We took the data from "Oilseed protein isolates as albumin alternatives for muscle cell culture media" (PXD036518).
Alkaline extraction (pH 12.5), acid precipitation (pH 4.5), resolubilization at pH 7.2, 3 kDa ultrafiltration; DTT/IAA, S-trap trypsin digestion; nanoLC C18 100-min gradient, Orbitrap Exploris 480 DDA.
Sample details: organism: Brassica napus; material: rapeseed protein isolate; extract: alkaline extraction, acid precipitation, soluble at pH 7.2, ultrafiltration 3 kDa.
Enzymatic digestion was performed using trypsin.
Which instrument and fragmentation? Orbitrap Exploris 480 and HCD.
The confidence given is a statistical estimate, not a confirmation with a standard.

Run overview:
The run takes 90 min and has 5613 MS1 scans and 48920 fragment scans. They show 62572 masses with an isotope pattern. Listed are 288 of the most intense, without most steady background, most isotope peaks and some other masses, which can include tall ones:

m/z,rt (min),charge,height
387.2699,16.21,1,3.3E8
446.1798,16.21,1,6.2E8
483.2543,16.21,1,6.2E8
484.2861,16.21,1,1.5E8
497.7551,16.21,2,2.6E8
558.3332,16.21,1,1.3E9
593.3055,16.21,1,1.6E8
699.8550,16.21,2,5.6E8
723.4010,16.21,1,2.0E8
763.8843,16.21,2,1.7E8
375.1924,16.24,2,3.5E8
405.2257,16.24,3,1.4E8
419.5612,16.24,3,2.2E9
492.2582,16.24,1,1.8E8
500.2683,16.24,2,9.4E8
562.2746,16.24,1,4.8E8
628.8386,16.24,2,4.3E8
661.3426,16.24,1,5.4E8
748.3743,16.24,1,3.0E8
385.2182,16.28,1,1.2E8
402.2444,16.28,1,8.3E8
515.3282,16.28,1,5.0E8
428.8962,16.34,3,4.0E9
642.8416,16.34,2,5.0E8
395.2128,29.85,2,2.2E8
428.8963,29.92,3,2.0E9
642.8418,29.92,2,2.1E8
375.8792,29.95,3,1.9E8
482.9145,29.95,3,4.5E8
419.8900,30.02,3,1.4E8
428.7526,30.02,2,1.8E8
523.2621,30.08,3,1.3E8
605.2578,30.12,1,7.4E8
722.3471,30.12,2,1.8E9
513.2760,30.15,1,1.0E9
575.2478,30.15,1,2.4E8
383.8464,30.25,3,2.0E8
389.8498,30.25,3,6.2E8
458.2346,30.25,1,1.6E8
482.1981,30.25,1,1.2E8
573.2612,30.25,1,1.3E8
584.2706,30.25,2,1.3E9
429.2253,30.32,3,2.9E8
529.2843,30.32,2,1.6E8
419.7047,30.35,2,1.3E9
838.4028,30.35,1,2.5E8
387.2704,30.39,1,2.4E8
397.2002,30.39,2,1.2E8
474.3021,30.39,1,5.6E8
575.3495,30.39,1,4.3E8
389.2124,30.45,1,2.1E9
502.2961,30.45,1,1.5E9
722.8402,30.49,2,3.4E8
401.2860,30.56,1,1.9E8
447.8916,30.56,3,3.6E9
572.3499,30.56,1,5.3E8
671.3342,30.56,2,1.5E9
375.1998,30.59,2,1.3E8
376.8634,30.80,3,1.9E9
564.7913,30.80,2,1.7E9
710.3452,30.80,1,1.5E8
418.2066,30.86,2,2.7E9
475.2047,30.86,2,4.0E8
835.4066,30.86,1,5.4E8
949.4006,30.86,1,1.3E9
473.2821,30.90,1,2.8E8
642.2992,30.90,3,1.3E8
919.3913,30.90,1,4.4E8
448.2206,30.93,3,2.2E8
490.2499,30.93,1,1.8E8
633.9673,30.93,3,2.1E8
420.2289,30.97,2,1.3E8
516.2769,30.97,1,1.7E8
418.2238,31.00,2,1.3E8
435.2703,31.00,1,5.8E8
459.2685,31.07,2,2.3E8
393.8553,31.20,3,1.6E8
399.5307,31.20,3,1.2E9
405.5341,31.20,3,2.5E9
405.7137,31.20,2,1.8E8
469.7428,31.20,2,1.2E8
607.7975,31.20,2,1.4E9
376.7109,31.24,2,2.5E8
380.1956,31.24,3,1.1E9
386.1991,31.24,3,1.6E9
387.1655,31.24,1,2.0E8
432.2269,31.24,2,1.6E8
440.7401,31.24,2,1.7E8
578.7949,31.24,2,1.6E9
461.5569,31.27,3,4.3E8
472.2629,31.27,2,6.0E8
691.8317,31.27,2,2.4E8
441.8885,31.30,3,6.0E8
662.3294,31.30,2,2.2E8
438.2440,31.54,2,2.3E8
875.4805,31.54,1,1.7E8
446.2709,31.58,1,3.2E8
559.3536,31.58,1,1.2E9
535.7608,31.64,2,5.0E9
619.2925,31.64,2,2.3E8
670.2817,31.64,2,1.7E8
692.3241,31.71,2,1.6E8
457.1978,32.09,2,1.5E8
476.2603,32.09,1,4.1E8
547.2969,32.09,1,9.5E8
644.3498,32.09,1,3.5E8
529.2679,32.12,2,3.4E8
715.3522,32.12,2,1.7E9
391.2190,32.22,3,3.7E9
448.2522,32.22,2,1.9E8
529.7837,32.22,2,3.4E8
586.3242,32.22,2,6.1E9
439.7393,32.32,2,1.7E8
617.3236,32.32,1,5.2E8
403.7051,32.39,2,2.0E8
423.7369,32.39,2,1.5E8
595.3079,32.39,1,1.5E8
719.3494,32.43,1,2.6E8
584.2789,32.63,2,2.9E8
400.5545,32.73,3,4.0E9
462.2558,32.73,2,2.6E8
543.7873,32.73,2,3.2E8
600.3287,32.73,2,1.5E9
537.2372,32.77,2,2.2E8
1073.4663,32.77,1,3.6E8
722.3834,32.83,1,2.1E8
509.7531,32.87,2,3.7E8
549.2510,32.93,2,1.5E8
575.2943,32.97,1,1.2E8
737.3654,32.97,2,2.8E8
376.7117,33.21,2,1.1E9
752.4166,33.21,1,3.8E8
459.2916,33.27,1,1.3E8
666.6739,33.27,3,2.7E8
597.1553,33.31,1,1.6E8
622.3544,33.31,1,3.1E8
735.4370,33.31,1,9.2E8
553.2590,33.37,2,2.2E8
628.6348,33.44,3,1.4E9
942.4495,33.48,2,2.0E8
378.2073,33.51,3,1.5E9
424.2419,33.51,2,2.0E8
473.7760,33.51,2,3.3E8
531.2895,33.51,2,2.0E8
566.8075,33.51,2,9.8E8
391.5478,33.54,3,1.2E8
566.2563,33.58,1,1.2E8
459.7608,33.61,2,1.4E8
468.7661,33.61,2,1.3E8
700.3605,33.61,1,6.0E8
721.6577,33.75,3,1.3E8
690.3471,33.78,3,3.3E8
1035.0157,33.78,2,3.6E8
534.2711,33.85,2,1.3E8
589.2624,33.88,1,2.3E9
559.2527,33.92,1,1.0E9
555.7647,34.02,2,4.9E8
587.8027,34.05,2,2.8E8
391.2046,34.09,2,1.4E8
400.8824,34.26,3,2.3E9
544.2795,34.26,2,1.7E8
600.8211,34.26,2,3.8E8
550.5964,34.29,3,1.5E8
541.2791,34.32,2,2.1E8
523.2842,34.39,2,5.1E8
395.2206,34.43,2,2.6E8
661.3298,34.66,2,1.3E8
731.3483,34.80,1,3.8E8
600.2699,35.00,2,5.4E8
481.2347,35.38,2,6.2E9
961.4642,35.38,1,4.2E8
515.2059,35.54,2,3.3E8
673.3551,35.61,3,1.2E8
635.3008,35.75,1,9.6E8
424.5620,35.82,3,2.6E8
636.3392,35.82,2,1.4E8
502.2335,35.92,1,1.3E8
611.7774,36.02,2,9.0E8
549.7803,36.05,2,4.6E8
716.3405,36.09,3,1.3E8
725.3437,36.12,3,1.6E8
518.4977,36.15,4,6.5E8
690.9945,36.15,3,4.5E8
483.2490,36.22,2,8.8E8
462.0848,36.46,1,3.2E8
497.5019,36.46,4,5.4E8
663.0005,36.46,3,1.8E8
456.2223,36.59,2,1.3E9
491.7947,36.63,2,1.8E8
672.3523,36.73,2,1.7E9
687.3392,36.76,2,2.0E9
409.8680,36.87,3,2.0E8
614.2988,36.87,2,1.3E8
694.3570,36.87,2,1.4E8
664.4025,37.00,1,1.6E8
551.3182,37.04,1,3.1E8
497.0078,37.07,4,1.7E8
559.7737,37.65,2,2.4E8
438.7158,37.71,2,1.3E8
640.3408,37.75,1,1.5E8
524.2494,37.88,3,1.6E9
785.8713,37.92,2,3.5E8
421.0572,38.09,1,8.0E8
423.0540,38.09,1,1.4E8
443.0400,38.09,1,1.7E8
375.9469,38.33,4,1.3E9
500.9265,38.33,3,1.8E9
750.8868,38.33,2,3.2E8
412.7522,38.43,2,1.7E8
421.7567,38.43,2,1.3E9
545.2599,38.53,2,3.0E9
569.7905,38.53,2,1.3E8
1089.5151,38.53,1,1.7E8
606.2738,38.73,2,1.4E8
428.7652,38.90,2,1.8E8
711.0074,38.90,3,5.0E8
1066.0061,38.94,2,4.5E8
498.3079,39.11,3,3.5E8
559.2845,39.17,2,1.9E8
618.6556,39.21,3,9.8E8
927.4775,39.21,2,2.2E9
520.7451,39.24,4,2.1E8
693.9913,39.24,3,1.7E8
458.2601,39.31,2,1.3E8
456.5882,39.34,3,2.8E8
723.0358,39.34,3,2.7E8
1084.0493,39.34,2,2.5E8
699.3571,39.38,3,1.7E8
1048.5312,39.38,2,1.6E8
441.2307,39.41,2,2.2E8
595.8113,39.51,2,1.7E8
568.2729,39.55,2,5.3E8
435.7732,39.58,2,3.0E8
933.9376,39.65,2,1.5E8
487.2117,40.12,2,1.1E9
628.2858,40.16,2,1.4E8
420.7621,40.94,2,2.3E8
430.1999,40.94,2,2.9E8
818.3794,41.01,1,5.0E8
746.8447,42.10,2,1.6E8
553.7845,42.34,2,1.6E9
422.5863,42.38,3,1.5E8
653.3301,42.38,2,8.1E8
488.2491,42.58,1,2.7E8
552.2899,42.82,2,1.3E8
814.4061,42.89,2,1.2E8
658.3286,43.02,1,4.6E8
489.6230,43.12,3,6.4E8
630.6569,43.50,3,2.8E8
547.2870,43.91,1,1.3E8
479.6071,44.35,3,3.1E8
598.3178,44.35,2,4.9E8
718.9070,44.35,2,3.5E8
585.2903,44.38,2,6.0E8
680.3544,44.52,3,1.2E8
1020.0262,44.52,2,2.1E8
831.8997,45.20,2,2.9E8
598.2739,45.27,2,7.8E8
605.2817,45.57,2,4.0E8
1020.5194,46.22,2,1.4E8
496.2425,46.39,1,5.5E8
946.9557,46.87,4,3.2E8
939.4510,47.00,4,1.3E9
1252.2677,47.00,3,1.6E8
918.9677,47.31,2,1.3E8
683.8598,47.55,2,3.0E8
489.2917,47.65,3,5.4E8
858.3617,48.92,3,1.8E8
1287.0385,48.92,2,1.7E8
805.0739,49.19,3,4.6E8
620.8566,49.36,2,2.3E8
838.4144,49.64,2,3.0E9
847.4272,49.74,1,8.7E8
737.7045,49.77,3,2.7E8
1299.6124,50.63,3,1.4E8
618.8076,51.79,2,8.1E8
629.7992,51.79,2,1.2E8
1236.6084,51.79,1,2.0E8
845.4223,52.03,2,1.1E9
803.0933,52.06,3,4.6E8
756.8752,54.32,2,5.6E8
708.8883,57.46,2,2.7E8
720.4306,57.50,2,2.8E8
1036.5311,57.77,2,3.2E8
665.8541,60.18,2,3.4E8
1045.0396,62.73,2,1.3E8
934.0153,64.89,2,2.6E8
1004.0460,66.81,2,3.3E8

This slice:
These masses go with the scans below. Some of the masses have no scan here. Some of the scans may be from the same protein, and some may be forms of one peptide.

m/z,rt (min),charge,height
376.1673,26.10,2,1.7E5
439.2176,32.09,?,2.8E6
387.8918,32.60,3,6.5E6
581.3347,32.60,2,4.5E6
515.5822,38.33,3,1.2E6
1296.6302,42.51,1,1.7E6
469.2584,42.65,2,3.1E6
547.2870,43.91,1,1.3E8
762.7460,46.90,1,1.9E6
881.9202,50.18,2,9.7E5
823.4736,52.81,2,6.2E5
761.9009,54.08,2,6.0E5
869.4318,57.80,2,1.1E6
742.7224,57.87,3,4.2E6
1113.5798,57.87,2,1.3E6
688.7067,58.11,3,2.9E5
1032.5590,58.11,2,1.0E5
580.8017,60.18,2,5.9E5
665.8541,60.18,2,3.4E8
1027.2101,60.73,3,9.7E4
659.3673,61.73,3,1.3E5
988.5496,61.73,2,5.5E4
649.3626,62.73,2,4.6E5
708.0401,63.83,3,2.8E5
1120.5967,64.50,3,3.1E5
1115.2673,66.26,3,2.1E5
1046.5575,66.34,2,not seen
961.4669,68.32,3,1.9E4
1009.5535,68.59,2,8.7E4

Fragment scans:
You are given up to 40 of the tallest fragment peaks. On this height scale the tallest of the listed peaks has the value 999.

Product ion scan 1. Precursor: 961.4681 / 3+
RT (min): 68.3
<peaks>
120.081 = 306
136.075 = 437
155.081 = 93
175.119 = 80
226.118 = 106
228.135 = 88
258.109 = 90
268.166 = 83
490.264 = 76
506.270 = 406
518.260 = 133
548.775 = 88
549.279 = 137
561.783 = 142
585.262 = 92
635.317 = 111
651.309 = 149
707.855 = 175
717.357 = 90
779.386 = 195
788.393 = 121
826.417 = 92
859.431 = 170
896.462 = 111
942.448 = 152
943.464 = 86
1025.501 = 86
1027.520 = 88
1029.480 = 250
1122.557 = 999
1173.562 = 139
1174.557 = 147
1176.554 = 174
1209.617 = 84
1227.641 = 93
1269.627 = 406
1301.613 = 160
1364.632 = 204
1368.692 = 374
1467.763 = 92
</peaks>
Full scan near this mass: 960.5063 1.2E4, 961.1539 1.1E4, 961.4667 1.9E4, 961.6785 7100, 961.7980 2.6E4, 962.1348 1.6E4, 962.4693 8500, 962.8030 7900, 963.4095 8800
Identified fragments: 175.12 -> y1 +R | 506.27 -> y4 +PSF | 779.39 -> y6 +C[Carbamidomethyl]L | 942.45 -> y7 +Y | 1029.48 -> y8 +S | 1176.55 -> y9 +F | 1364.63 -> y11 +ST | 155.08 -> b2 +GP | 268.17 -> b3 +L | 1027.52 -> b10 | 1227.64 -> b12 +SL | 1209.62 -> b12-H2O | 120.08 -> immonium F | 136.08 -> immonium Y
Rank 1: GPLSLMTQAQSLYQSTFSYC[Carbamidomethyl]LPSFR, very likely
Protein: a variant or close relative of hypothetical protein (DARMORV10_C09P69160.1, A0A816JDR3)

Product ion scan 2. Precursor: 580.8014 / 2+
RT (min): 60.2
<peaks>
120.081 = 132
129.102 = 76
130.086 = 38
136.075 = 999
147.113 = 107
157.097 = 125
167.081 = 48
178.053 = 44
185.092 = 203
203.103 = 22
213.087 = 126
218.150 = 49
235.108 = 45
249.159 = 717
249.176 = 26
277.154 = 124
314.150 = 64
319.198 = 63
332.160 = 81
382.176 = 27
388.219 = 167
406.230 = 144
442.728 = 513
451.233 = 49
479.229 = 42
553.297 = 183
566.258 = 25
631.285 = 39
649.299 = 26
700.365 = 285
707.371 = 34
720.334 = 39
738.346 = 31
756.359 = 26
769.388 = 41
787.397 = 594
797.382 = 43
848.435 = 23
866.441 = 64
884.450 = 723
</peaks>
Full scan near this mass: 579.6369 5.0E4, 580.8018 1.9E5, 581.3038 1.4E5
Identified fragments: 147.11 -> y1 +K | 218.15 -> y2 +A | 319.20 -> y3 +T | 406.23 -> y4 +S | 553.30 -> y5 +F | 700.37 -> y6 +F | 787.40 -> y7 +S | 884.45 -> y8 +P | 442.73 -> y8^2+ | 277.15 -> b2 +YL | 129.10 -> y1-H2O | 130.09 -> y1-NH3 | 388.22 -> y4-H2O | 769.39 -> y7-H2O | 866.44 -> y8-H2O | 249.16 -> a2 | 157.10 -> internal PS-CO | 167.08 -> internal PS-H2O | 185.09 -> internal PS | 235.11 -> internal SF | 314.15 -> internal PSF-H2O | 332.16 -> internal PSF | 382.18 -> internal SFF | 479.23 -> internal PSFF | 566.26 -> internal PSFFS | 120.08 -> immonium F | 136.08 -> immonium Y
Rank 1: YLPSFFSTAK, near certain
Protein: Cruciferin BnC1 (BnC1, P33523)

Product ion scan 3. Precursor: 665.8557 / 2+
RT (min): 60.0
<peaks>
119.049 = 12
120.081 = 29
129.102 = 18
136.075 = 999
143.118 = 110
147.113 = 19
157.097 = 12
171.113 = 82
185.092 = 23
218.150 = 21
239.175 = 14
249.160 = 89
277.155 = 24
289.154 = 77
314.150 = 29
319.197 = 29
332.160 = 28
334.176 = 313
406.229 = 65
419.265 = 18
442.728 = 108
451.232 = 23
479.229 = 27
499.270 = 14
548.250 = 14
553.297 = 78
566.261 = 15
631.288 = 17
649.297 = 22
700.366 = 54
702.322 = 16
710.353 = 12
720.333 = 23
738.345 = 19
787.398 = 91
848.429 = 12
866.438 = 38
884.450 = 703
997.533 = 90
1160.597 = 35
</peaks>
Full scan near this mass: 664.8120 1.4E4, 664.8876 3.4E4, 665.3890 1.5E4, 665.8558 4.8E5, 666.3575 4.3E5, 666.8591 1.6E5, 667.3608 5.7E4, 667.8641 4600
Compared with scan 2, this peptide measures about 170.11 Da heavier. The two peak together, so the shorter may have broken off the longer in the ion source. Recurring here: scan 2's y2, y3, y4, y5, y6, y7, y8 and y8^2+.
Identified fragments: 147.11 -> y1 +K | 218.15 -> y2 +A | 319.20 -> y3 +T | 406.23 -> y4 +S | 553.30 -> y5 +F | 700.37 -> y6 +F | 787.40 -> y7 +S | 884.45 -> y8 +P | 442.73 -> y8^2+ | 997.53 -> y9 +L | 499.27 -> y9^2+ | 1160.60 -> y10 +Y | 171.11 -> b2 +GL | 334.18 -> b3 +Y | 129.10 -> y1-H2O | 866.44 -> y8-H2O | 143.12 -> a2 | 157.10 -> internal PS-CO | 185.09 -> internal PS | 249.16 -> internal LY-CO | 277.16 -> internal LY | 314.15 -> internal PSF-H2O | 332.16 -> internal PSF | 479.23 -> internal PSFF | 566.26 -> internal PSFFS | 120.08 -> immonium F | 136.08 -> immonium Y
Rank 1: GLYLPSFFSTAK, near certain
Protein: Cruciferin BnC1 (BnC1, P33523)

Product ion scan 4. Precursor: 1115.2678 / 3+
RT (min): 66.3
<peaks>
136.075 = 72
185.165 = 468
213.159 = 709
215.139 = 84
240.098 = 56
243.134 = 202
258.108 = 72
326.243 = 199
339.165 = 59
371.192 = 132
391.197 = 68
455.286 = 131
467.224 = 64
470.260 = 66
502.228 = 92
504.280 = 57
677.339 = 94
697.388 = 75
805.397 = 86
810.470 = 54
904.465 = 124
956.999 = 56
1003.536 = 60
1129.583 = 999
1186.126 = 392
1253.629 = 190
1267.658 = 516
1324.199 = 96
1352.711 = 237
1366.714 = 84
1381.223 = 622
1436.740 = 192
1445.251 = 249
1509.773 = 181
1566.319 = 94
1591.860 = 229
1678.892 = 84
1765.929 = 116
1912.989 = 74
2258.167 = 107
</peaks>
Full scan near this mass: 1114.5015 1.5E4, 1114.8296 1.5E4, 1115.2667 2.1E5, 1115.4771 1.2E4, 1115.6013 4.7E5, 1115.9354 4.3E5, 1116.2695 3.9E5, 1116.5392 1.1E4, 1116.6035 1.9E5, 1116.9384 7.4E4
Identified fragments: 677.34 -> y7 | 805.40 -> y8 +Q | 904.47 -> y9 +V | 1003.54 -> y10 +V | 1253.63 -> y12 +SY | 1366.71 -> y13 +I | 1591.86 -> y15 +PK | 1678.89 -> y16 +S | 1765.93 -> y17 +S | 1912.99 -> y18 +F | 957.00 -> y18^2+ | 2258.17 -> y21 +PTF | 1129.58 -> y21^2+ | 1186.13 -> y22^2+ +L | 1267.66 -> y23^2+ +Y | 1324.20 -> y24^2+ +L | 1352.71 -> y25^2+ +G | 1381.22 -> y26^2+ +G | 1445.25 -> y27^2+ +Q | 1509.77 -> y28^2+ +E | 1566.32 -> y29^2+ +I | 213.16 -> b2 +VI | 326.24 -> b3 +I | 455.29 -> b4 +E | 697.39 -> b7 +QGG | 810.47 -> b8 +L | 1436.74 -> y27-NH3^2+ | 185.17 -> a2 | 215.14 -> internal IE-CO | 240.10 -> internal EQ-H2O | 243.13 -> internal IE | 258.11 -> internal EQ | 371.19 -> internal IEQ | 391.20 -> internal GGLY | 136.08 -> immonium Y
Rank 1: VIIEQGGLYLPTFFSSPKISYVVQGMGISGR, toss-up; alternatively LVIEQGGLYLPTFFSSPKISYVVQGMGISGR, long shot

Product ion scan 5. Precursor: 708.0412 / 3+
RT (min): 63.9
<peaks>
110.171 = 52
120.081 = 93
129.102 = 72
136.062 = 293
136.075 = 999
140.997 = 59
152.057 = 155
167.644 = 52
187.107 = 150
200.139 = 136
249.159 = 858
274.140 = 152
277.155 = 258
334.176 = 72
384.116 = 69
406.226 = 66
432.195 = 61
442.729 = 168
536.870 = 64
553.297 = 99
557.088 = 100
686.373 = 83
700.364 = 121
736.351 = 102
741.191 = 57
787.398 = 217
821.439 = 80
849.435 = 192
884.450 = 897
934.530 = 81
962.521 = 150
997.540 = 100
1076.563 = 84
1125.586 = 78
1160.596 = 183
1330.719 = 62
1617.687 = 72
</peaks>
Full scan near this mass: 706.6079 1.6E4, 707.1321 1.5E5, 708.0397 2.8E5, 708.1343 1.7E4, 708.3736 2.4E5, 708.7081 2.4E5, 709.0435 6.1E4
Compared with scan 3, the neutral mass is about 791.40 Da heavier. Shared peaks include that scan's y4, y5, y6, y7, y8, y8^2+, y9 and y10. Shifted by that mass: that scan's b2 to 962.52 (b8 here), b3 to 1125.59 (b9 here).
Identified fragments: 406.23 -> y4 | 553.30 -> y5 +F | 700.36 -> y6 +F | 787.40 -> y7 +S | 884.45 -> y8 +P | 442.73 -> y8^2+ | 997.54 -> y9 +L | 1160.60 -> y10 +Y | 1330.72 -> y12 +GL | 277.16 -> b2 +YI | 849.44 -> b7 | 962.52 -> b8 +L | 1125.59 -> b9 +Y | 129.10 -> y1-H2O | 200.14 -> y2-H2O | 249.16 -> a2 | 821.44 -> a7 | 934.53 -> a8 | 274.14 -> internal SK[Carboxymethyl] | 334.18 -> internal GLY | 120.08 -> immonium F | 136.08 -> immonium Y
Rank 1: YIIESK[Carboxymethyl]GLYLPSFFSTAK, likely
Protein: Cruciferin BnC1 (BnC1, P33523), if the peptide is right

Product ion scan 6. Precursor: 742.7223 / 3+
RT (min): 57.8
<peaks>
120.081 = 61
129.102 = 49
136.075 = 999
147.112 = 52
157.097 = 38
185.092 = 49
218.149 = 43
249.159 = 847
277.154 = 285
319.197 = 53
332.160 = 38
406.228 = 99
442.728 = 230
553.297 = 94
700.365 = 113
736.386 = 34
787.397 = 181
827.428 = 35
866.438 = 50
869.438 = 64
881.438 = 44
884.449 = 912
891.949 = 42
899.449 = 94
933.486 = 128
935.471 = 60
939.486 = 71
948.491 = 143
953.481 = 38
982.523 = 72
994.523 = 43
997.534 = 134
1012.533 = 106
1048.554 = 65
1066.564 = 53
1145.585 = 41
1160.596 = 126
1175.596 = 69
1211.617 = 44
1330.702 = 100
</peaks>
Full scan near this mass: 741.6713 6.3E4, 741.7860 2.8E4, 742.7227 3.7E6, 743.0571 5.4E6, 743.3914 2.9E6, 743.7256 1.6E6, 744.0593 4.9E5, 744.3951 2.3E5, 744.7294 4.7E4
Relative to scan 3, this peptide measures about 895.45 Da heavier. Shared peaks include scan 3's y4, y5, y6, y7, y8, y8^2+, y9 and y10. Shifted by that mass: that scan's b2 to 1066.56 (b8 here).
Identified fragments: 147.11 -> y1 +K | 218.15 -> y2 +A | 319.20 -> y3 +T | 406.23 -> y4 +S | 553.30 -> y5 +F | 700.37 -> y6 +F | 787.40 -> y7 +S | 884.45 -> y8 +P | 442.73 -> y8^2+ | 997.53 -> y9 +L | 1160.60 -> y10 +Y | 1330.70 -> y12 +GL | 277.15 -> b2 +YI | 953.48 -> b7 | 1066.56 -> b8 +L | 129.10 -> y1-H2O | 866.44 -> y8-H2O | 935.47 -> b7-H2O | 1048.55 -> b8-H2O | 1211.62 -> b9-H2O | 249.16 -> a2 | 157.10 -> internal PS-CO | 185.09 -> internal PS | 332.16 -> internal PSF | 120.08 -> immonium F | 136.08 -> immonium Y
Rank 1: YIIESK[Hex]GLYLPSFFSTAK, very likely
Protein: Cruciferin BnC1 (BnC1, P33523)

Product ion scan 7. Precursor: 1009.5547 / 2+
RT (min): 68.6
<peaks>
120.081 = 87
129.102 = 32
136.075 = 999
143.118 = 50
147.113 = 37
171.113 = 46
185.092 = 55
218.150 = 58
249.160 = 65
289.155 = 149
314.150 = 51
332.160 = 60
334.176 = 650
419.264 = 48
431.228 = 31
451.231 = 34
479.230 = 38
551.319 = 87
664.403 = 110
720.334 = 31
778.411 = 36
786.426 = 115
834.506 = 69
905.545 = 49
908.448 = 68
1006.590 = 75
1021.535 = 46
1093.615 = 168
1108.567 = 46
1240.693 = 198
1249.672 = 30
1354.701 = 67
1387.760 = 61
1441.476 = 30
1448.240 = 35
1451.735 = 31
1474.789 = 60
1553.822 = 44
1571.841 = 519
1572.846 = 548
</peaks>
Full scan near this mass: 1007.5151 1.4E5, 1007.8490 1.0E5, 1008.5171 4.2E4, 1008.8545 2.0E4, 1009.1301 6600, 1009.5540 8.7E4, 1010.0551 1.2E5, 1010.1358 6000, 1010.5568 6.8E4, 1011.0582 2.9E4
Against scan 3, the neutral mass is about 687.40 Da heavier. Recurring here: scan 3's b2, b3, y1 and y2. Moved by the same mass: scan 3's y3 to 1006.59 (y9 here), y4 to 1093.62 (y10 here), y5 to 1240.69 (y11 here), y6 to 1387.76 (y12 here), y7 to 1474.79 (y13 here).
Identified fragments: 147.11 -> y1 +K | 218.15 -> y2 +A | 551.32 -> y5 +SFV | 664.40 -> y6 +L | 834.51 -> y7 +K[Acetyl] | 905.55 -> y8 +A | 1006.59 -> y9 +T | 1093.62 -> y10 +S | 1240.69 -> y11 +F | 1387.76 -> y12 +F | 1474.79 -> y13 +S | 1571.84 -> y14 +P | 786.43 -> y14^2+ | 171.11 -> b2 +GL | 334.18 -> b3 +Y | 778.41 -> b7 | 1354.70 -> b12 | 129.10 -> y1-H2O | 1553.82 -> y14-H2O | 143.12 -> a2 | 185.09 -> internal PS | 314.15 -> internal PSF-H2O | 332.16 -> internal PSF | 479.23 -> internal PSFF | 120.08 -> immonium F | 136.08 -> immonium Y | 1572.85 -> y14 isotope
Rank 1: GLYLPSFFSTAK[Acetyl]LSFVAK, very likely
Protein: Cruciferin BnC1 (BnC1, P33523)

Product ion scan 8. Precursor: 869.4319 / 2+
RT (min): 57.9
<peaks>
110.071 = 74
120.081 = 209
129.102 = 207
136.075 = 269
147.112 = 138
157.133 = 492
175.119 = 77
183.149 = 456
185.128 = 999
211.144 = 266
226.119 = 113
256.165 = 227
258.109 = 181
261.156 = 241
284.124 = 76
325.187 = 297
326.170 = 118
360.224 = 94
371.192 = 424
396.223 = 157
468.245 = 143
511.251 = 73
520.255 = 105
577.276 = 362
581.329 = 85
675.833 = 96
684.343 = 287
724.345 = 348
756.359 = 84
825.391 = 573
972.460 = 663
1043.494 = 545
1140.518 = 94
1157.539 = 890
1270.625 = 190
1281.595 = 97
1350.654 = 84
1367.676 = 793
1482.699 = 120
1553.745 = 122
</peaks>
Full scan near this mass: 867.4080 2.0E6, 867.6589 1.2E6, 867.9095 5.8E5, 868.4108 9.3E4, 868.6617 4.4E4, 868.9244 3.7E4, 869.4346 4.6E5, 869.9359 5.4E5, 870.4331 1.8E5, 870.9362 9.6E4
Identified fragments: 147.11 -> y1 +K | 261.16 -> y2 +N | 360.22 -> y3 +V | 520.26 -> y4 +C[Carbamidomethyl] | 577.28 -> y5 +G | 724.35 -> y6 +F | 825.39 -> y7 +T | 972.46 -> y8 +F | 1043.49 -> y9 +A | 1157.54 -> y10 +N | 1270.63 -> y11 +I | 1367.68 -> y12 +P | 684.34 -> y12^2+ | 1482.70 -> y13 +D | 1553.75 -> y14 +A | 185.13 -> b2 +LA | 256.17 -> b3 +A | 371.19 -> b4 +D | 468.25 -> b5 +P | 581.33 -> b6 +I | 129.10 -> y1-H2O | 1140.52 -> y10-NH3 | 1350.65 -> y12-NH3 | 675.83 -> y12-NH3^2+ | 157.13 -> a2 | 183.15 -> internal PI-CO | 211.14 -> internal PI | 258.11 -> internal AAD | 284.12 -> internal ADP | 325.19 -> internal PIN | 326.17 -> internal DPI | 396.22 -> internal PINA | 120.08 -> immonium F
Rank 1: LAADPINAFTFGC[Carbamidomethyl]VNK, near certain
Protein: hypothetical protein (DARMORV10_C09P69160.1, A0A816JDR3)

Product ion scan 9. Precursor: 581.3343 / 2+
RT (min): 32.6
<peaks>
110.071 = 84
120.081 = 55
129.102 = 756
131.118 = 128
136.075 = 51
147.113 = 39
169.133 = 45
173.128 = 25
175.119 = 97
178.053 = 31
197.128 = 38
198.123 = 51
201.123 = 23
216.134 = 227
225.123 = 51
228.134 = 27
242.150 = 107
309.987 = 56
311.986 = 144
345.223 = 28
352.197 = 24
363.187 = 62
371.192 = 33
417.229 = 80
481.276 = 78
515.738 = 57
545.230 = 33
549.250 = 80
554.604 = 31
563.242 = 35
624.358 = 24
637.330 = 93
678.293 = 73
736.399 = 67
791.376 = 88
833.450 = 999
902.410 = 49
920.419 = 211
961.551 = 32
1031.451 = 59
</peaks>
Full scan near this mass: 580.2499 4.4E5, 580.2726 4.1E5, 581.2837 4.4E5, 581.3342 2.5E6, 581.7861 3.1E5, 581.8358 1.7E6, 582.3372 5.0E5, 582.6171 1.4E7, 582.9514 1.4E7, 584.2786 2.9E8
Identified fragments: 175.12 -> y1 +R | 345.22 -> y3 +AV | 637.33 -> y5 +YE | 736.40 -> y6 +V | 833.45 -> y7 +P | 417.23 -> y7^2+ | 961.55 -> y8 +K | 481.28 -> y8^2+ | 201.12 -> b2 +LS | 173.13 -> a2 | 136.08 -> immonium Y
Rank 1: LSKPVYEAVR, near certain
Protein: hypothetical protein (DARMORV10_C09P69160.1, A0A816JDR3)

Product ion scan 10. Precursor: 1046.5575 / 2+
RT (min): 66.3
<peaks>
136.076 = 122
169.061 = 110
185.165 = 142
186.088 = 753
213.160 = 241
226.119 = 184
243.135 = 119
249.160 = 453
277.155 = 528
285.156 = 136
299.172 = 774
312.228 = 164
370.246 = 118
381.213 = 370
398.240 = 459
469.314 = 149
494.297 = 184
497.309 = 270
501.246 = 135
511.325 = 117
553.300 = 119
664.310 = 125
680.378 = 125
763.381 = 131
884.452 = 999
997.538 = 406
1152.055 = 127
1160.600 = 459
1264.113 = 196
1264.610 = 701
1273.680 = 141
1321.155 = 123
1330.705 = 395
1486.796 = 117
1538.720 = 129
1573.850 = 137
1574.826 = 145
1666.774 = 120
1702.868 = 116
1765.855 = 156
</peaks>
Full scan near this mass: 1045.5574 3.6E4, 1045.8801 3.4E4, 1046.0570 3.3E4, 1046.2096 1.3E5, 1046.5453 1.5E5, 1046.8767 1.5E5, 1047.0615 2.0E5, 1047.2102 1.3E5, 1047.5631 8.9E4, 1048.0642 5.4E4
Relative to scan 6, this peptide measures about 134.04 Da lighter. Shared peaks include scan 6's b2, y5, y8, y9, y10 and y12.
Identified fragments: 553.30 -> y5 | 884.45 -> y8 +PSF | 997.54 -> y9 +L | 1160.60 -> y10 +Y | 1273.68 -> y11 +L | 1330.71 -> y12 +G | 1486.80 -> y13 +K[Formyl] | 1702.87 -> y15 +ES | 277.16 -> b2 +YI | 249.16 -> a2 | 136.08 -> immonium Y
Rank 1: YIIESK[Formyl]GLYLPSFFSTAK, very likely
Protein: Cruciferin BnC1 (BnC1, P33523)

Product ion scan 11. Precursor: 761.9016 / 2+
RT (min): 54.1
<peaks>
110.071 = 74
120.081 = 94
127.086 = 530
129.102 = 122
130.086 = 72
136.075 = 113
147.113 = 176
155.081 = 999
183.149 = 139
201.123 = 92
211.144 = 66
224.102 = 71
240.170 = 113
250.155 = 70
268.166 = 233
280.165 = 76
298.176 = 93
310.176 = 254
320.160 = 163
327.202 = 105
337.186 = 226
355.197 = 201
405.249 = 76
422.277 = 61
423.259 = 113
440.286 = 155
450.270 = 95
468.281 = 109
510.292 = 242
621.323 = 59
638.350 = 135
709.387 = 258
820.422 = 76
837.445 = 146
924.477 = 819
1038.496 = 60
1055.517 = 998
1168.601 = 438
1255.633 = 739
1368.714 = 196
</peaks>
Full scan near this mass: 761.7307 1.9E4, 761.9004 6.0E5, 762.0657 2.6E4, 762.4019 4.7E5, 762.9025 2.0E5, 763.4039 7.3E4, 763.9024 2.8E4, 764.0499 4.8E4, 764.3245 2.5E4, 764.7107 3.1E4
Identified fragments: 147.11 -> y1 +K | 310.18 -> y2 +Y | 423.26 -> y3 +L | 510.29 -> y4 +S | 638.35 -> y5 +Q | 709.39 -> y6 +A | 837.45 -> y7 +Q | 924.48 -> y8 +S | 1055.52 -> y9 +M | 1168.60 -> y10 +L | 1255.63 -> y11 +S | 1368.71 -> y12 +L | 155.08 -> b2 +GP | 268.17 -> b3 +L | 355.20 -> b4 +S | 468.28 -> b5 +L | 129.10 -> y1-H2O | 130.09 -> y1-NH3 | 405.25 -> y3-H2O | 621.32 -> y5-NH3 | 820.42 -> y7-NH3 | 1038.50 -> y9-NH3 | 250.16 -> b3-H2O | 337.19 -> b4-H2O | 450.27 -> b5-H2O | 127.09 -> a2 | 240.17 -> a3 | 327.20 -> a4 | 440.29 -> a5 | 183.15 -> internal PL-CO | 201.12 -> internal LS | 211.14 -> internal PL | 280.17 -> internal PLS-H2O | 298.18 -> internal PLS | 136.08 -> immonium Y
Rank 1: GPLSLMSQAQSLYK, near certain
Protein: hypothetical protein (DARMORV10_C09P69160.1, A0A816JDR3)

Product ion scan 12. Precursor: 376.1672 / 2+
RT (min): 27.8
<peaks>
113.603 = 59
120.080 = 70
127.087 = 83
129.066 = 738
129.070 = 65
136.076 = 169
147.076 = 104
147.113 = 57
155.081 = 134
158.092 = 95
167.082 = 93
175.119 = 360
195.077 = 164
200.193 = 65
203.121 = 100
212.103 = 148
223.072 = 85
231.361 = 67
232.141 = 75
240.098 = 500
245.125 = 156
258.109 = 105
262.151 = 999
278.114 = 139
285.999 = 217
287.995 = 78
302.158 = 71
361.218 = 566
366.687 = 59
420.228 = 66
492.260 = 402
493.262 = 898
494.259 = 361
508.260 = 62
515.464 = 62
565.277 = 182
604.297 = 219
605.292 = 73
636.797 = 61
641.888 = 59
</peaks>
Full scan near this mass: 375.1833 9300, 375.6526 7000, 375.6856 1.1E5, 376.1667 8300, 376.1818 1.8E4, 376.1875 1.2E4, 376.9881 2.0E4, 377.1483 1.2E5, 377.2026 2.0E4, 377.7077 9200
Identified fragments: none made
Rank 1: unassigned

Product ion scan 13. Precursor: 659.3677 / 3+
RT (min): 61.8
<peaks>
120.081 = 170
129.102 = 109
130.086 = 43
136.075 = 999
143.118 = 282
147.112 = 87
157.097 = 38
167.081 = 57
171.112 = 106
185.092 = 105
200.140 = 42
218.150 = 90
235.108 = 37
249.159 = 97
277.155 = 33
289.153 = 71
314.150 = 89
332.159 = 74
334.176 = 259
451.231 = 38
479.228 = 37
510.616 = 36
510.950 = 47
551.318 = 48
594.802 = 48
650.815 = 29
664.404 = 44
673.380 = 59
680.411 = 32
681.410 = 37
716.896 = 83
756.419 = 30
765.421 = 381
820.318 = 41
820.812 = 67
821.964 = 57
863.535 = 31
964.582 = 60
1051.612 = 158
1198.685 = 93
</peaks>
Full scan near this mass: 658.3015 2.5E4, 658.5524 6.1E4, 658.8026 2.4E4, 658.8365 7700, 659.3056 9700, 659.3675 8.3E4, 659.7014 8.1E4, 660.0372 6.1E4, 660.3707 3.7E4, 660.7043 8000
Compared with scan 7, this peptide measures about 42.01 Da lighter. Shared peaks include that scan's b2, b3, y1, y2, y5 and y6. Shifted by that mass, divided by the ion's charge: scan 7's y8 to 863.54, y9 to 964.58, y10 to 1051.61, y11 to 1198.69, y14^2+ to 765.42.
Identified fragments: 147.11 -> y1 +K | 218.15 -> y2 +A | 551.32 -> y5 +SFV | 664.40 -> y6 +L | 863.54 -> y8 +AK | 964.58 -> y9 +T | 1051.61 -> y10 +S | 1198.69 -> y11 +F | 673.38 -> y12^2+ +F | 716.90 -> y13^2+ +S | 765.42 -> y14^2+ +P | 821.96 -> y15^2+ +L | 171.11 -> b2 +GL | 334.18 -> b3 +Y | 129.10 -> y1-H2O | 130.09 -> y1-NH3 | 200.14 -> y2-H2O | 756.42 -> y14-H2O^2+ | 143.12 -> a2 | 157.10 -> internal PS-CO | 167.08 -> internal PS-H2O | 185.09 -> internal PS | 235.11 -> internal SF | 249.16 -> internal LY-CO | 277.16 -> internal LY | 314.15 -> internal PSF-H2O | 332.16 -> internal PSF | 479.23 -> internal PSFF | 120.08 -> immonium F | 136.08 -> immonium Y
Rank 1: GLYLPSFFSTAKLSFVAK, near certain
Protein: Cruciferin BnC1 (BnC1, P33523)

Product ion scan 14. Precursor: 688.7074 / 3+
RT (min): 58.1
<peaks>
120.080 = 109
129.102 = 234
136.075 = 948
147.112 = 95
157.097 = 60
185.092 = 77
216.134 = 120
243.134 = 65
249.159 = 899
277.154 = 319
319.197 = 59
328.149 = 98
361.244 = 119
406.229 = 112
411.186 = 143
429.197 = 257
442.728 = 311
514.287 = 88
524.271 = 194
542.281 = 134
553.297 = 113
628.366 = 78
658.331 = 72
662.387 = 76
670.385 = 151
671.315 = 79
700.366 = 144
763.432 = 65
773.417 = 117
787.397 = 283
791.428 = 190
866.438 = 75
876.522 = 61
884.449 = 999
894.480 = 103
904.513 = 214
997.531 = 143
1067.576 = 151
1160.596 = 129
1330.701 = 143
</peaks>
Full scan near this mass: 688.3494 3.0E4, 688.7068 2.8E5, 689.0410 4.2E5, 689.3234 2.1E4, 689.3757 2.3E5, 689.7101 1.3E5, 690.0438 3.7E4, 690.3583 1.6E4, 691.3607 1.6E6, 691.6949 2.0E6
Compared with scan 10, this peptide measures about 28.00 Da lighter. Shared peaks include that scan's b2, y5, y8, y9, y10 and y12.
Identified fragments: 147.11 -> y1 +K | 319.20 -> y3 +TA | 406.23 -> y4 +S | 553.30 -> y5 +F | 700.37 -> y6 +F | 787.40 -> y7 +S | 884.45 -> y8 +P | 442.73 -> y8^2+ | 997.53 -> y9 +L | 1160.60 -> y10 +Y | 1330.70 -> y12 +GL | 773.42 -> y14^2+ +SK | 894.48 -> y16^2+ +IE | 277.15 -> b2 +YI | 791.43 -> b7 | 904.51 -> b8 +L | 1067.58 -> b9 +Y | 129.10 -> y1-H2O | 866.44 -> y8-H2O | 249.16 -> a2 | 763.43 -> a7 | 876.52 -> a8 | 157.10 -> internal PS-CO | 185.09 -> internal PS | 216.13 -> internal SK | 243.13 -> internal IE | 120.08 -> immonium F | 136.08 -> immonium Y
Rank 1: YIIESKGLYLPSFFSTAK, near certain
Protein: Cruciferin BnC1 (BnC1, P33523)

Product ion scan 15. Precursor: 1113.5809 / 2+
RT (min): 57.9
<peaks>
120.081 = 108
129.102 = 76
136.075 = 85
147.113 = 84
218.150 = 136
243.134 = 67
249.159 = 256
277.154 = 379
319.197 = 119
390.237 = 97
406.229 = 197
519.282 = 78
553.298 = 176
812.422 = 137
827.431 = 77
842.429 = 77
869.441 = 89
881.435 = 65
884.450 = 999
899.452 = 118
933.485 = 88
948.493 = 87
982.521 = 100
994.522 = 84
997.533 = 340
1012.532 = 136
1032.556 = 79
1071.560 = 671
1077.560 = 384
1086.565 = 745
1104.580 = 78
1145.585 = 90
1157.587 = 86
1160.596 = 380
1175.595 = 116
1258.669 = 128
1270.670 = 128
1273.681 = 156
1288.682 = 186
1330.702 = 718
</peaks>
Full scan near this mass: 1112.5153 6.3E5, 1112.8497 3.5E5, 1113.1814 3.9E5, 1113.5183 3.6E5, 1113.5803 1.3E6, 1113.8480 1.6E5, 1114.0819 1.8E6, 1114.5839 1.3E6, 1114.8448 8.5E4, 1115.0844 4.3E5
Same neutral mass as scan 6, in a different charge state and at about the same time. The peaks in common include scan 6's y2, y3, y4, y5, y8, y9, y10 and y12.
Identified fragments: 147.11 -> y1 +K | 218.15 -> y2 +A | 319.20 -> y3 +T | 406.23 -> y4 +S | 553.30 -> y5 +F | 884.45 -> y8 +PSF | 997.53 -> y9 +L | 1160.60 -> y10 +Y | 1273.68 -> y11 +L | 1330.70 -> y12 +G | 277.15 -> b2 +YI | 390.24 -> b3 +I | 519.28 -> b4 +E | 129.10 -> y1-H2O | 249.16 -> a2 | 1104.58 -> prec-H2O^2+ | 243.13 -> internal IE | 120.08 -> immonium F | 136.08 -> immonium Y
Rank 1: YIIESK[Hex]GLYLPSFFSTAK, very likely
Protein: Cruciferin BnC1 (BnC1, P33523)

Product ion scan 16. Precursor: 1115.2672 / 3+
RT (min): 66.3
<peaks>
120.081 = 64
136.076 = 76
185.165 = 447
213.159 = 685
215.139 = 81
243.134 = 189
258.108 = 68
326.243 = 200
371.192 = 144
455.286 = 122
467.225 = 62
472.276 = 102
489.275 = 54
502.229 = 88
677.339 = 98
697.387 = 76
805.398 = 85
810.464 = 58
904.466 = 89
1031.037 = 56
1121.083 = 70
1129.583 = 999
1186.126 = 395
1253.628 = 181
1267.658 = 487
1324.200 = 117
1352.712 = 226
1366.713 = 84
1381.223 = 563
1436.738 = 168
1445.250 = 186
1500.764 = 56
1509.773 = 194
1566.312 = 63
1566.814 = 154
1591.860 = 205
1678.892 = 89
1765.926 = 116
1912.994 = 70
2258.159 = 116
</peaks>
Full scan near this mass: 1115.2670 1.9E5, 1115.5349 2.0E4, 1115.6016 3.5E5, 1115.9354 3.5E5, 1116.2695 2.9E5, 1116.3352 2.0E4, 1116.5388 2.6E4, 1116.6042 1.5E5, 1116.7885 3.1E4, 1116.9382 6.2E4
Identified fragments: 489.28 -> y5 | 677.34 -> y7 +GM | 805.40 -> y8 +Q | 904.47 -> y9 +V | 1253.63 -> y12 +SYV | 1366.71 -> y13 +I | 1591.86 -> y15 +PK | 1678.89 -> y16 +S | 1765.93 -> y17 +S | 1912.99 -> y18 +F | 2258.16 -> y21 +PTF | 1129.58 -> y21^2+ | 1186.13 -> y22^2+ +L | 1267.66 -> y23^2+ +Y | 1324.20 -> y24^2+ +L | 1352.71 -> y25^2+ +G | 1381.22 -> y26^2+ +G | 1445.25 -> y27^2+ +Q | 1509.77 -> y28^2+ +E | 1566.31 -> y29^2+ +I | 213.16 -> b2 +VI | 326.24 -> b3 +I | 455.29 -> b4 +E | 697.39 -> b7 +QGG | 810.46 -> b8 +L | 1436.74 -> y27-NH3^2+ | 1500.76 -> y28-H2O^2+ | 185.17 -> a2 | 215.14 -> internal IE-CO | 243.13 -> internal IE | 258.11 -> internal EQ | 371.19 -> internal IEQ | 120.08 -> immonium F | 136.08 -> immonium Y | 1566.81 -> y29^2+ isotope
Rank 1: VIIEQGGLYLPTFFSSPKISYVVQGMGISGR, toss-up; alternatively LVIEQGGLYLPTFFSSPKISYVVQGMGISGR, long shot

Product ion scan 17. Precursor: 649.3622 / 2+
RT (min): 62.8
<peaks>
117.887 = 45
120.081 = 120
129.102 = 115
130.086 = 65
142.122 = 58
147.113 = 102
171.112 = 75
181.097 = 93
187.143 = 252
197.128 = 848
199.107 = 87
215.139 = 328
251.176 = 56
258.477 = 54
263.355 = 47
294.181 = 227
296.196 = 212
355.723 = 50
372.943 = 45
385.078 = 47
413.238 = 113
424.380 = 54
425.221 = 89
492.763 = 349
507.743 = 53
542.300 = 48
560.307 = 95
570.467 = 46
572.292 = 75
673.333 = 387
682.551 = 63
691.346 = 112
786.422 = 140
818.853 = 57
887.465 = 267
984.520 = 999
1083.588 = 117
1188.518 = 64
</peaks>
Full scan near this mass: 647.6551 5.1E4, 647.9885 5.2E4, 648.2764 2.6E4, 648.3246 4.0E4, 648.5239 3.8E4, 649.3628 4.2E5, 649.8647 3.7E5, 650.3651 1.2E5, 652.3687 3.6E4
Identified fragments: 147.11 -> y1 +K | 294.18 -> y2 +F | 425.22 -> y3 +M | 572.29 -> y4 +F | 673.33 -> y5 +T | 786.42 -> y6 +I | 887.47 -> y7 +T | 984.52 -> y8 +P | 492.76 -> y8^2+ | 1083.59 -> y9 +V | 542.30 -> y9^2+ | 215.14 -> b2 +IT | 129.10 -> y1-H2O | 130.09 -> y1-NH3 | 197.13 -> b2-H2O | 296.20 -> b3-H2O | 187.14 -> a2 | 171.11 -> internal PT-CO | 181.10 -> internal PT-H2O | 199.11 -> internal PT | 413.24 -> internal PTIT | 560.31 -> internal PTITF | 691.35 -> internal PTITFM | 120.08 -> immonium F
Rank 1: ITVPTITFMFK, near certain
Protein: hypothetical protein (DARMORV10_C09P69160.1, A0A816JDR3)

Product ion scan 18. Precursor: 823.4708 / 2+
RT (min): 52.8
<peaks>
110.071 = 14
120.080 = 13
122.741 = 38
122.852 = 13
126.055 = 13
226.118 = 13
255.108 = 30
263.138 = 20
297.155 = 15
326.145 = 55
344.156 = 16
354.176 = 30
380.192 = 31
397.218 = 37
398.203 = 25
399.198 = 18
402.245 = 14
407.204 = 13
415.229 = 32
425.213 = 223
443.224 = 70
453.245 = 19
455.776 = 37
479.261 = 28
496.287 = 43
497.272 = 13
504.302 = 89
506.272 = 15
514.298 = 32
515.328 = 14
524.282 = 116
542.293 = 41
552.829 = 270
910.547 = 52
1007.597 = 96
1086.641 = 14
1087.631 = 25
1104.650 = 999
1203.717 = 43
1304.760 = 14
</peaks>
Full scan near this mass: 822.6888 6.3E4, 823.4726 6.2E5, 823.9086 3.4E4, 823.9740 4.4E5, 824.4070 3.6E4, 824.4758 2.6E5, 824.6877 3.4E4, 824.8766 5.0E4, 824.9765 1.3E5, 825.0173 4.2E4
Identified fragments: 402.25 -> y4 | 515.33 -> y5 +L | 910.55 -> y9 | 455.78 -> y9^2+ | 1007.60 -> y10 +P | 504.30 -> y10^2+ | 1104.65 -> y11 +P | 552.83 -> y11^2+ | 1203.72 -> y12 +V | 1304.76 -> y13 +T | 443.22 -> b6 | 542.29 -> b7 +V | 1087.63 -> y11-NH3 | 425.21 -> b6-H2O | 524.28 -> b7-H2O | 415.23 -> a6 | 514.30 -> a7 | 226.12 -> internal PQ | 380.19 -> internal PPQG
Rank 1: VAGGGTVPPPQGLLGLGR, very likely
Protein: hypothetical protein (DARMORV10_C09P69160.1, A0A816JDR3)

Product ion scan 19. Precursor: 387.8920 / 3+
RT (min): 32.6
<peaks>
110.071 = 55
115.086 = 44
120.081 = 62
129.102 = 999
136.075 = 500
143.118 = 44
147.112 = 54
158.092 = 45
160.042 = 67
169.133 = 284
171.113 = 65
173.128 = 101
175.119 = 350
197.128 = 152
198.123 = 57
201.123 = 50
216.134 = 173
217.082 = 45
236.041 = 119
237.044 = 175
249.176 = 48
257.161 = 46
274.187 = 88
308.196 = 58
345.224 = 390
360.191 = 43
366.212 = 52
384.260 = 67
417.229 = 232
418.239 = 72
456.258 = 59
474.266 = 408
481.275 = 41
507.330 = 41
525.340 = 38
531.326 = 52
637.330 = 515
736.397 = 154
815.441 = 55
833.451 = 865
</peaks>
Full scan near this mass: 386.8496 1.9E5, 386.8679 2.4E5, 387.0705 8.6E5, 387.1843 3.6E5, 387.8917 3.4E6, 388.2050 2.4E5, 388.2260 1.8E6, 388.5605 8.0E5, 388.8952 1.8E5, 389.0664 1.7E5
Same neutral mass as scan 9, at another charge and at about the same time. The peaks in common include that scan's b2, y1, y3, y5, y6, y7, y7^2+ and y8^2+.
Identified fragments: 175.12 -> y1 +R | 274.19 -> y2 +V | 345.22 -> y3 +A | 474.27 -> y4 +E | 637.33 -> y5 +Y | 736.40 -> y6 +V | 833.45 -> y7 +P | 417.23 -> y7^2+ | 481.28 -> y8^2+ +K | 201.12 -> b2 +LS | 525.34 -> b5 +KPV | 158.09 -> y1-NH3 | 257.16 -> y2-NH3 | 456.26 -> y4-H2O | 360.19 -> y6-NH3^2+ | 815.44 -> y7-H2O | 507.33 -> b5-H2O | 173.13 -> a2 | 143.12 -> internal AV-CO | 169.13 -> internal PV-CO | 171.11 -> internal AV | 197.13 -> internal PV | 198.12 -> internal SK-H2O | 216.13 -> internal SK | 136.08 -> immonium Y
Rank 1: LSKPVYEAVR, near certain
Protein: hypothetical protein (DARMORV10_C09P69160.1, A0A816JDR3)

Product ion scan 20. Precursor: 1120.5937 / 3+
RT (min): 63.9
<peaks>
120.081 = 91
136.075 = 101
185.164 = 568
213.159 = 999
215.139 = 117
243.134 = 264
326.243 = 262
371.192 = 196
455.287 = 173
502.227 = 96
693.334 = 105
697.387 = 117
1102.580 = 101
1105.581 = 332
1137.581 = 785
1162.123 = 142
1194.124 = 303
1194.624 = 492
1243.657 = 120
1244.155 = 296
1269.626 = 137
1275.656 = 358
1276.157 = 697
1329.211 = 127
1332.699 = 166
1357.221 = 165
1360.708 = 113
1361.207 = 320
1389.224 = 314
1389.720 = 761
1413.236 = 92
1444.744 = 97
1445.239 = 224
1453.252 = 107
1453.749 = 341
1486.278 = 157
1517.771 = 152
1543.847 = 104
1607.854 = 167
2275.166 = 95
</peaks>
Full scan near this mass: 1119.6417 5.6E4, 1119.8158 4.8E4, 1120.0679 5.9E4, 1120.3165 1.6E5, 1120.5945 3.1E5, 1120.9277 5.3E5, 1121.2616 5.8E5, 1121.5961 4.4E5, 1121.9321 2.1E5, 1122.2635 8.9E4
Identified fragments: 693.33 -> y7 | 1269.63 -> y12 | 1607.85 -> y15 +PKI | 1137.58 -> y21^2+ | 1194.12 -> y22^2+ +L | 1275.66 -> y23^2+ +Y | 1360.71 -> y25^2+ +GL | 1389.22 -> y26^2+ +G | 1453.25 -> y27^2+ +Q | 1517.77 -> y28^2+ +E | 213.16 -> b2 +VI | 326.24 -> b3 +I | 455.29 -> b4 +E | 697.39 -> b7 +QGG | 1543.85 -> y15-CH4SO | 1105.58 -> y21-CH4SO^2+ | 1243.66 -> y23-CH4SO^2+ | 1357.22 -> y26-CH4SO^2+ | 1444.74 -> y27-NH3^2+ | 1162.12 -> b21-H2O^2+ | 185.16 -> a2 | 215.14 -> internal IE-CO | 243.13 -> internal IE | 371.19 -> internal IEQ | 120.08 -> immonium F | 136.08 -> immonium Y | 1194.62 -> y22^2+ isotope | 1244.16 -> y23-CH4SO^2+ isotope | 1276.16 -> y23^2+ isotope | 1361.21 -> y25^2+ isotope | 1389.72 -> y26^2+ isotope | 1445.24 -> y27-NH3^2+ isotope | 1453.75 -> y27^2+ isotope
Rank 1: VIIEQGGLYLPTFFSSPKISYVVQGM[Oxidation]GISGR, toss-up; alternatively LVIEQGGLYLPTFFSSPKISYVVQGM[Oxidation]GISGR, long shot

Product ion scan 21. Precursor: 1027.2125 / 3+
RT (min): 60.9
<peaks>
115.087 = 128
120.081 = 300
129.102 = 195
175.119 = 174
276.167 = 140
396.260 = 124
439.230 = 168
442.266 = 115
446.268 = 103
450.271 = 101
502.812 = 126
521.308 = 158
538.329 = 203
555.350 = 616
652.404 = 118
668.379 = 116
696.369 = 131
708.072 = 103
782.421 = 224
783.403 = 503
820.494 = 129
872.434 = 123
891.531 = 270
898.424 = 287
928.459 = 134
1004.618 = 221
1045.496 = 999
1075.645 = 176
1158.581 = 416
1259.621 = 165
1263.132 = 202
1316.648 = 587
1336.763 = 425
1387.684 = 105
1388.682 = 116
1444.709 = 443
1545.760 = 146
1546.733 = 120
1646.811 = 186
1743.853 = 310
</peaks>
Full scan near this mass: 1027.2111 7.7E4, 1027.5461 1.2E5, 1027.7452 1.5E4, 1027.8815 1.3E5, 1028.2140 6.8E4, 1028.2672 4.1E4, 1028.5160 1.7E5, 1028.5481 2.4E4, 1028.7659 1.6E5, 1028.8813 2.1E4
Identified fragments: 175.12 -> y1 +R | 276.17 -> y2 +T | 439.23 -> y3 +Y | 696.37 -> y6 +GTV | 783.40 -> y7 +S | 898.42 -> y8 +D | 1045.50 -> y9 +F | 1158.58 -> y10 +I | 1259.62 -> y11 +T | 1316.65 -> y12 +G | 1387.68 -> y13 +A | 1444.71 -> y14 +G | 1545.76 -> y15 +T | 1646.81 -> y16 +T | 1743.85 -> y17 +P | 872.43 -> y17^2+ | 1263.13 -> y25^2+ | 442.27 -> b4 | 555.35 -> b5 +I | 652.40 -> b6 +P | 820.49 -> b8 +PA | 891.53 -> b9 +A | 446.27 -> b9^2+ | 1004.62 -> b10 +I | 502.81 -> b10^2+ | 1075.65 -> b11 +A | 538.33 -> b11^2+ | 1336.76 -> b13 +FN | 450.27 -> internal PPAAI | 521.31 -> internal PPAAIA | 120.08 -> immonium F | 1388.68 -> y13 isotope
Rank 1: KVVDIPPAAIAFNPTTGAGTIFDSGTVYTR, near certain
Protein: hypothetical protein (DARMORV10_C09P69160.1, A0A816JDR3)

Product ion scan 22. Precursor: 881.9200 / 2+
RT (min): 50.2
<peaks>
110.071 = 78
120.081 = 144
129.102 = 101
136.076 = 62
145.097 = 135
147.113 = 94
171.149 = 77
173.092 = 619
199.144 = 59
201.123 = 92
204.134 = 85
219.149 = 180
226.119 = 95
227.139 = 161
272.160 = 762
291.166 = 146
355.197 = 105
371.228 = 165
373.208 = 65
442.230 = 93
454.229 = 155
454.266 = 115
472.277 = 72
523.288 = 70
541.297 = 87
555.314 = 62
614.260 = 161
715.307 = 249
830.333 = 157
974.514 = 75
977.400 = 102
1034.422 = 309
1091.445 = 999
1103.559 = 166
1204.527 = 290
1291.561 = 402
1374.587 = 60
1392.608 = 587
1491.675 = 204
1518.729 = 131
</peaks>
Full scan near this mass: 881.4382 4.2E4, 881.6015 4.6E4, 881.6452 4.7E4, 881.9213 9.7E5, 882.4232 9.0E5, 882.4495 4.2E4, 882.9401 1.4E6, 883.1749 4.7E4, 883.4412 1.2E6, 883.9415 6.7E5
Identified fragments: 147.11 -> y1 +K | 204.13 -> y2 +G | 291.17 -> y3 +S | 454.23 -> y4 +Y | 614.26 -> y5 +C[Carbamidomethyl] | 715.31 -> y6 +T | 830.33 -> y7 +D | 977.40 -> y8 +F | 1034.42 -> y9 +G | 1091.45 -> y10 +G | 1204.53 -> y11 +L | 1291.56 -> y12 +S | 1392.61 -> y13 +T | 1491.68 -> y14 +V | 173.09 -> b2 +TA | 272.16 -> b3 +V | 371.23 -> b4 +V | 472.28 -> b5 +T | 129.10 -> y1-H2O | 1374.59 -> y13-H2O | 454.27 -> b5-H2O | 541.30 -> b6-H2O | 145.10 -> a2 | 171.15 -> internal VV-CO | 199.14 -> internal VV | 201.12 -> internal VT | 120.08 -> immonium F | 136.08 -> immonium Y
Rank 1: TAVVTSLGGFDTC[Carbamidomethyl]YSGK, near certain
Protein: hypothetical protein (DARMORV10_C09P69160.1, A0A816JDR3)

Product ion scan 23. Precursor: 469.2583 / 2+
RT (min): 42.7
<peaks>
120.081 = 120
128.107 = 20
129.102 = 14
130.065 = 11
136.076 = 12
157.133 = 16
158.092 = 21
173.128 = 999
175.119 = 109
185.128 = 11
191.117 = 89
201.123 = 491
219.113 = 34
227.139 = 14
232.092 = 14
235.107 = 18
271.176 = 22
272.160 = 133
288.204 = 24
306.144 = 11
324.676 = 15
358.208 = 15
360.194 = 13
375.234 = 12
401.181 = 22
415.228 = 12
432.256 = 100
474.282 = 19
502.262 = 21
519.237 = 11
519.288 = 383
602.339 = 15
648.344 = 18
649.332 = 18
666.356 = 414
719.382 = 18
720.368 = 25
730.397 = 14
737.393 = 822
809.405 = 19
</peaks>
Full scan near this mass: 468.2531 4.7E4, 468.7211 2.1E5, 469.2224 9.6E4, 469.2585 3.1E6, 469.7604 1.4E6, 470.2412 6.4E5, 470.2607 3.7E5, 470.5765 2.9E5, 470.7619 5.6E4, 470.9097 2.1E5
Identified fragments: 175.12 -> y1 +R | 288.20 -> y2 +L | 375.23 -> y3 +S | 432.26 -> y4 +G | 519.29 -> y5 +S | 666.36 -> y6 +F | 737.39 -> y7 +A | 201.12 -> b2 +SL | 272.16 -> b3 +A | 158.09 -> y1-NH3 | 271.18 -> y2-NH3 | 358.21 -> y3-NH3 | 415.23 -> y4-NH3 | 502.26 -> y5-NH3 | 648.34 -> y6-H2O | 649.33 -> y6-NH3 | 324.68 -> y6-H2O^2+ | 719.38 -> y7-H2O | 720.37 -> y7-NH3 | 360.19 -> y7-H2O^2+ | 173.13 -> a2 | 157.13 -> internal LA-CO | 185.13 -> internal LA | 191.12 -> internal AF-CO | 219.11 -> internal AF | 232.09 -> internal SGS | 235.11 -> internal FS | 306.14 -> internal AFS | 120.08 -> immonium F
Rank 1: SLAFSGSLR, near certain
Protein: hypothetical protein (DARMORV10_C09P69160.1, A0A816JDR3)

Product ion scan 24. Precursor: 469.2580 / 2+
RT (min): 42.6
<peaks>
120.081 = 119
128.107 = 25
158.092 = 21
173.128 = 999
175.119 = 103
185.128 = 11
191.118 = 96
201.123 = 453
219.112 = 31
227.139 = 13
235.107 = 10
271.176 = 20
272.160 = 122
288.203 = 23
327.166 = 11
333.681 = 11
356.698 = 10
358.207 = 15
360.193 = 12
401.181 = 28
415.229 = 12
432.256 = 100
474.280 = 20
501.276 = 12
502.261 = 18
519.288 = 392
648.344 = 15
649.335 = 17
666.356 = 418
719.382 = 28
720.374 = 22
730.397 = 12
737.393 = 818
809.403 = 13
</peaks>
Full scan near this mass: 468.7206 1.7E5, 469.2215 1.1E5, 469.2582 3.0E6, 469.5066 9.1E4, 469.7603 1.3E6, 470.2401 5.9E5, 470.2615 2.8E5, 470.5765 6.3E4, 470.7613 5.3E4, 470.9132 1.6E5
The same precursor as scan 23 and at about the same time. Recurring here: that scan's b2, b3, y1, y2, y4, y5, y6 and y7.
Identified fragments: 175.12 -> y1 +R | 288.20 -> y2 +L | 432.26 -> y4 +GS | 519.29 -> y5 +S | 666.36 -> y6 +F | 333.68 -> y6^2+ | 737.39 -> y7 +A | 201.12 -> b2 +SL | 272.16 -> b3 +A | 158.09 -> y1-NH3 | 271.18 -> y2-NH3 | 358.21 -> y3-NH3 | 415.23 -> y4-NH3 | 501.28 -> y5-H2O | 502.26 -> y5-NH3 | 648.34 -> y6-H2O | 649.34 -> y6-NH3 | 719.38 -> y7-H2O | 360.19 -> y7-H2O^2+ | 173.13 -> a2 | 185.13 -> internal LA | 191.12 -> internal AF-CO | 219.11 -> internal AF | 235.11 -> internal FS | 120.08 -> immonium F
Rank 1: SLAFSGSLR, near certain
Protein: hypothetical protein (DARMORV10_C09P69160.1, A0A816JDR3)

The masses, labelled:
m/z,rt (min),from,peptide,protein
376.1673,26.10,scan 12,unknown,-
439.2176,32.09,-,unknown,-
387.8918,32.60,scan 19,LSKPVYEAVR,hypothetical protein (A0A816JDR3)
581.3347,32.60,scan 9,LSKPVYEAVR,hypothetical protein (A0A816JDR3)
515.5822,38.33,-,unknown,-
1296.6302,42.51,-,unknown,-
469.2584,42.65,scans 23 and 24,SLAFSGSLR,hypothetical protein (A0A816JDR3)
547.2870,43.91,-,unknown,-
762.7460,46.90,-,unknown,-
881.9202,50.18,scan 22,TAVVTSLGGFDTC[Carbamidomethyl]YSGK,hypothetical protein (A0A816JDR3)
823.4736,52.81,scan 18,VAGGGTVPPPQGLLGLGR,hypothetical protein (A0A816JDR3)
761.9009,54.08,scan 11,GPLSLMSQAQSLYK,hypothetical protein (A0A816JDR3)
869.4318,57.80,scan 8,LAADPINAFTFGC[Carbamidomethyl]VNK,hypothetical protein (A0A816JDR3)
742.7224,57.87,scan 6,YIIESK[Hex]GLYLPSFFSTAK,BnC1
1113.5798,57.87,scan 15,YIIESK[Hex]GLYLPSFFSTAK,BnC1
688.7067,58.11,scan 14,YIIESKGLYLPSFFSTAK,BnC1
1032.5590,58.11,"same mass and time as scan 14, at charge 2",YIIESKGLYLPSFFSTAK,BnC1
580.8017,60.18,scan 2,YLPSFFSTAK,BnC1
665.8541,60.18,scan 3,GLYLPSFFSTAK,BnC1
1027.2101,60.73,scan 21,KVVDIPPAAIAFNPTTGAGTIFDSGTVYTR,hypothetical protein (A0A816JDR3)
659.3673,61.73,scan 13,GLYLPSFFSTAKLSFVAK,BnC1
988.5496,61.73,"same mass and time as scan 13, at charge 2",GLYLPSFFSTAKLSFVAK,BnC1
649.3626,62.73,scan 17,ITVPTITFMFK,hypothetical protein (A0A816JDR3)
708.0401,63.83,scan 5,YIIESK[Carboxymethyl]GLYLPSFFSTAK (uncertain),"BnC1, if the peptide is right"
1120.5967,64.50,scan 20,VIIEQGGLYLPTFFSSPKISYVVQGM[Oxidation]GISGR (uncertain),-
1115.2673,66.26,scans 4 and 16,VIIEQGGLYLPTFFSSPKISYVVQGMGISGR (uncertain),-
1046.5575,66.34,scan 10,YIIESK[Formyl]GLYLPSFFSTAK,BnC1
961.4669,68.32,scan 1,GPLSLMTQAQSLYQSTFSYC[Carbamidomethyl]LPSFR,a variant or close relative of hypothetical protein (A0A816JDR3)
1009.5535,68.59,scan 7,GLYLPSFFSTAK[Acetyl]LSFVAK,BnC1

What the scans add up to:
- Scans 1, 8, 9, 11, 17, 18, 19, 21, 22, 23 and 24: 9 peptides of hypothetical protein (DARMORV10_C09P69160.1, A0A816JDR3) or of its close relatives.
- Scans 2, 3, 6, 7, 10, 13, 14 and 15: 4 peptides of Cruciferin BnC1 (BnC1, P33523). These scans cover residues 71-94 of its 490 residues. Scan 5 may belong here too.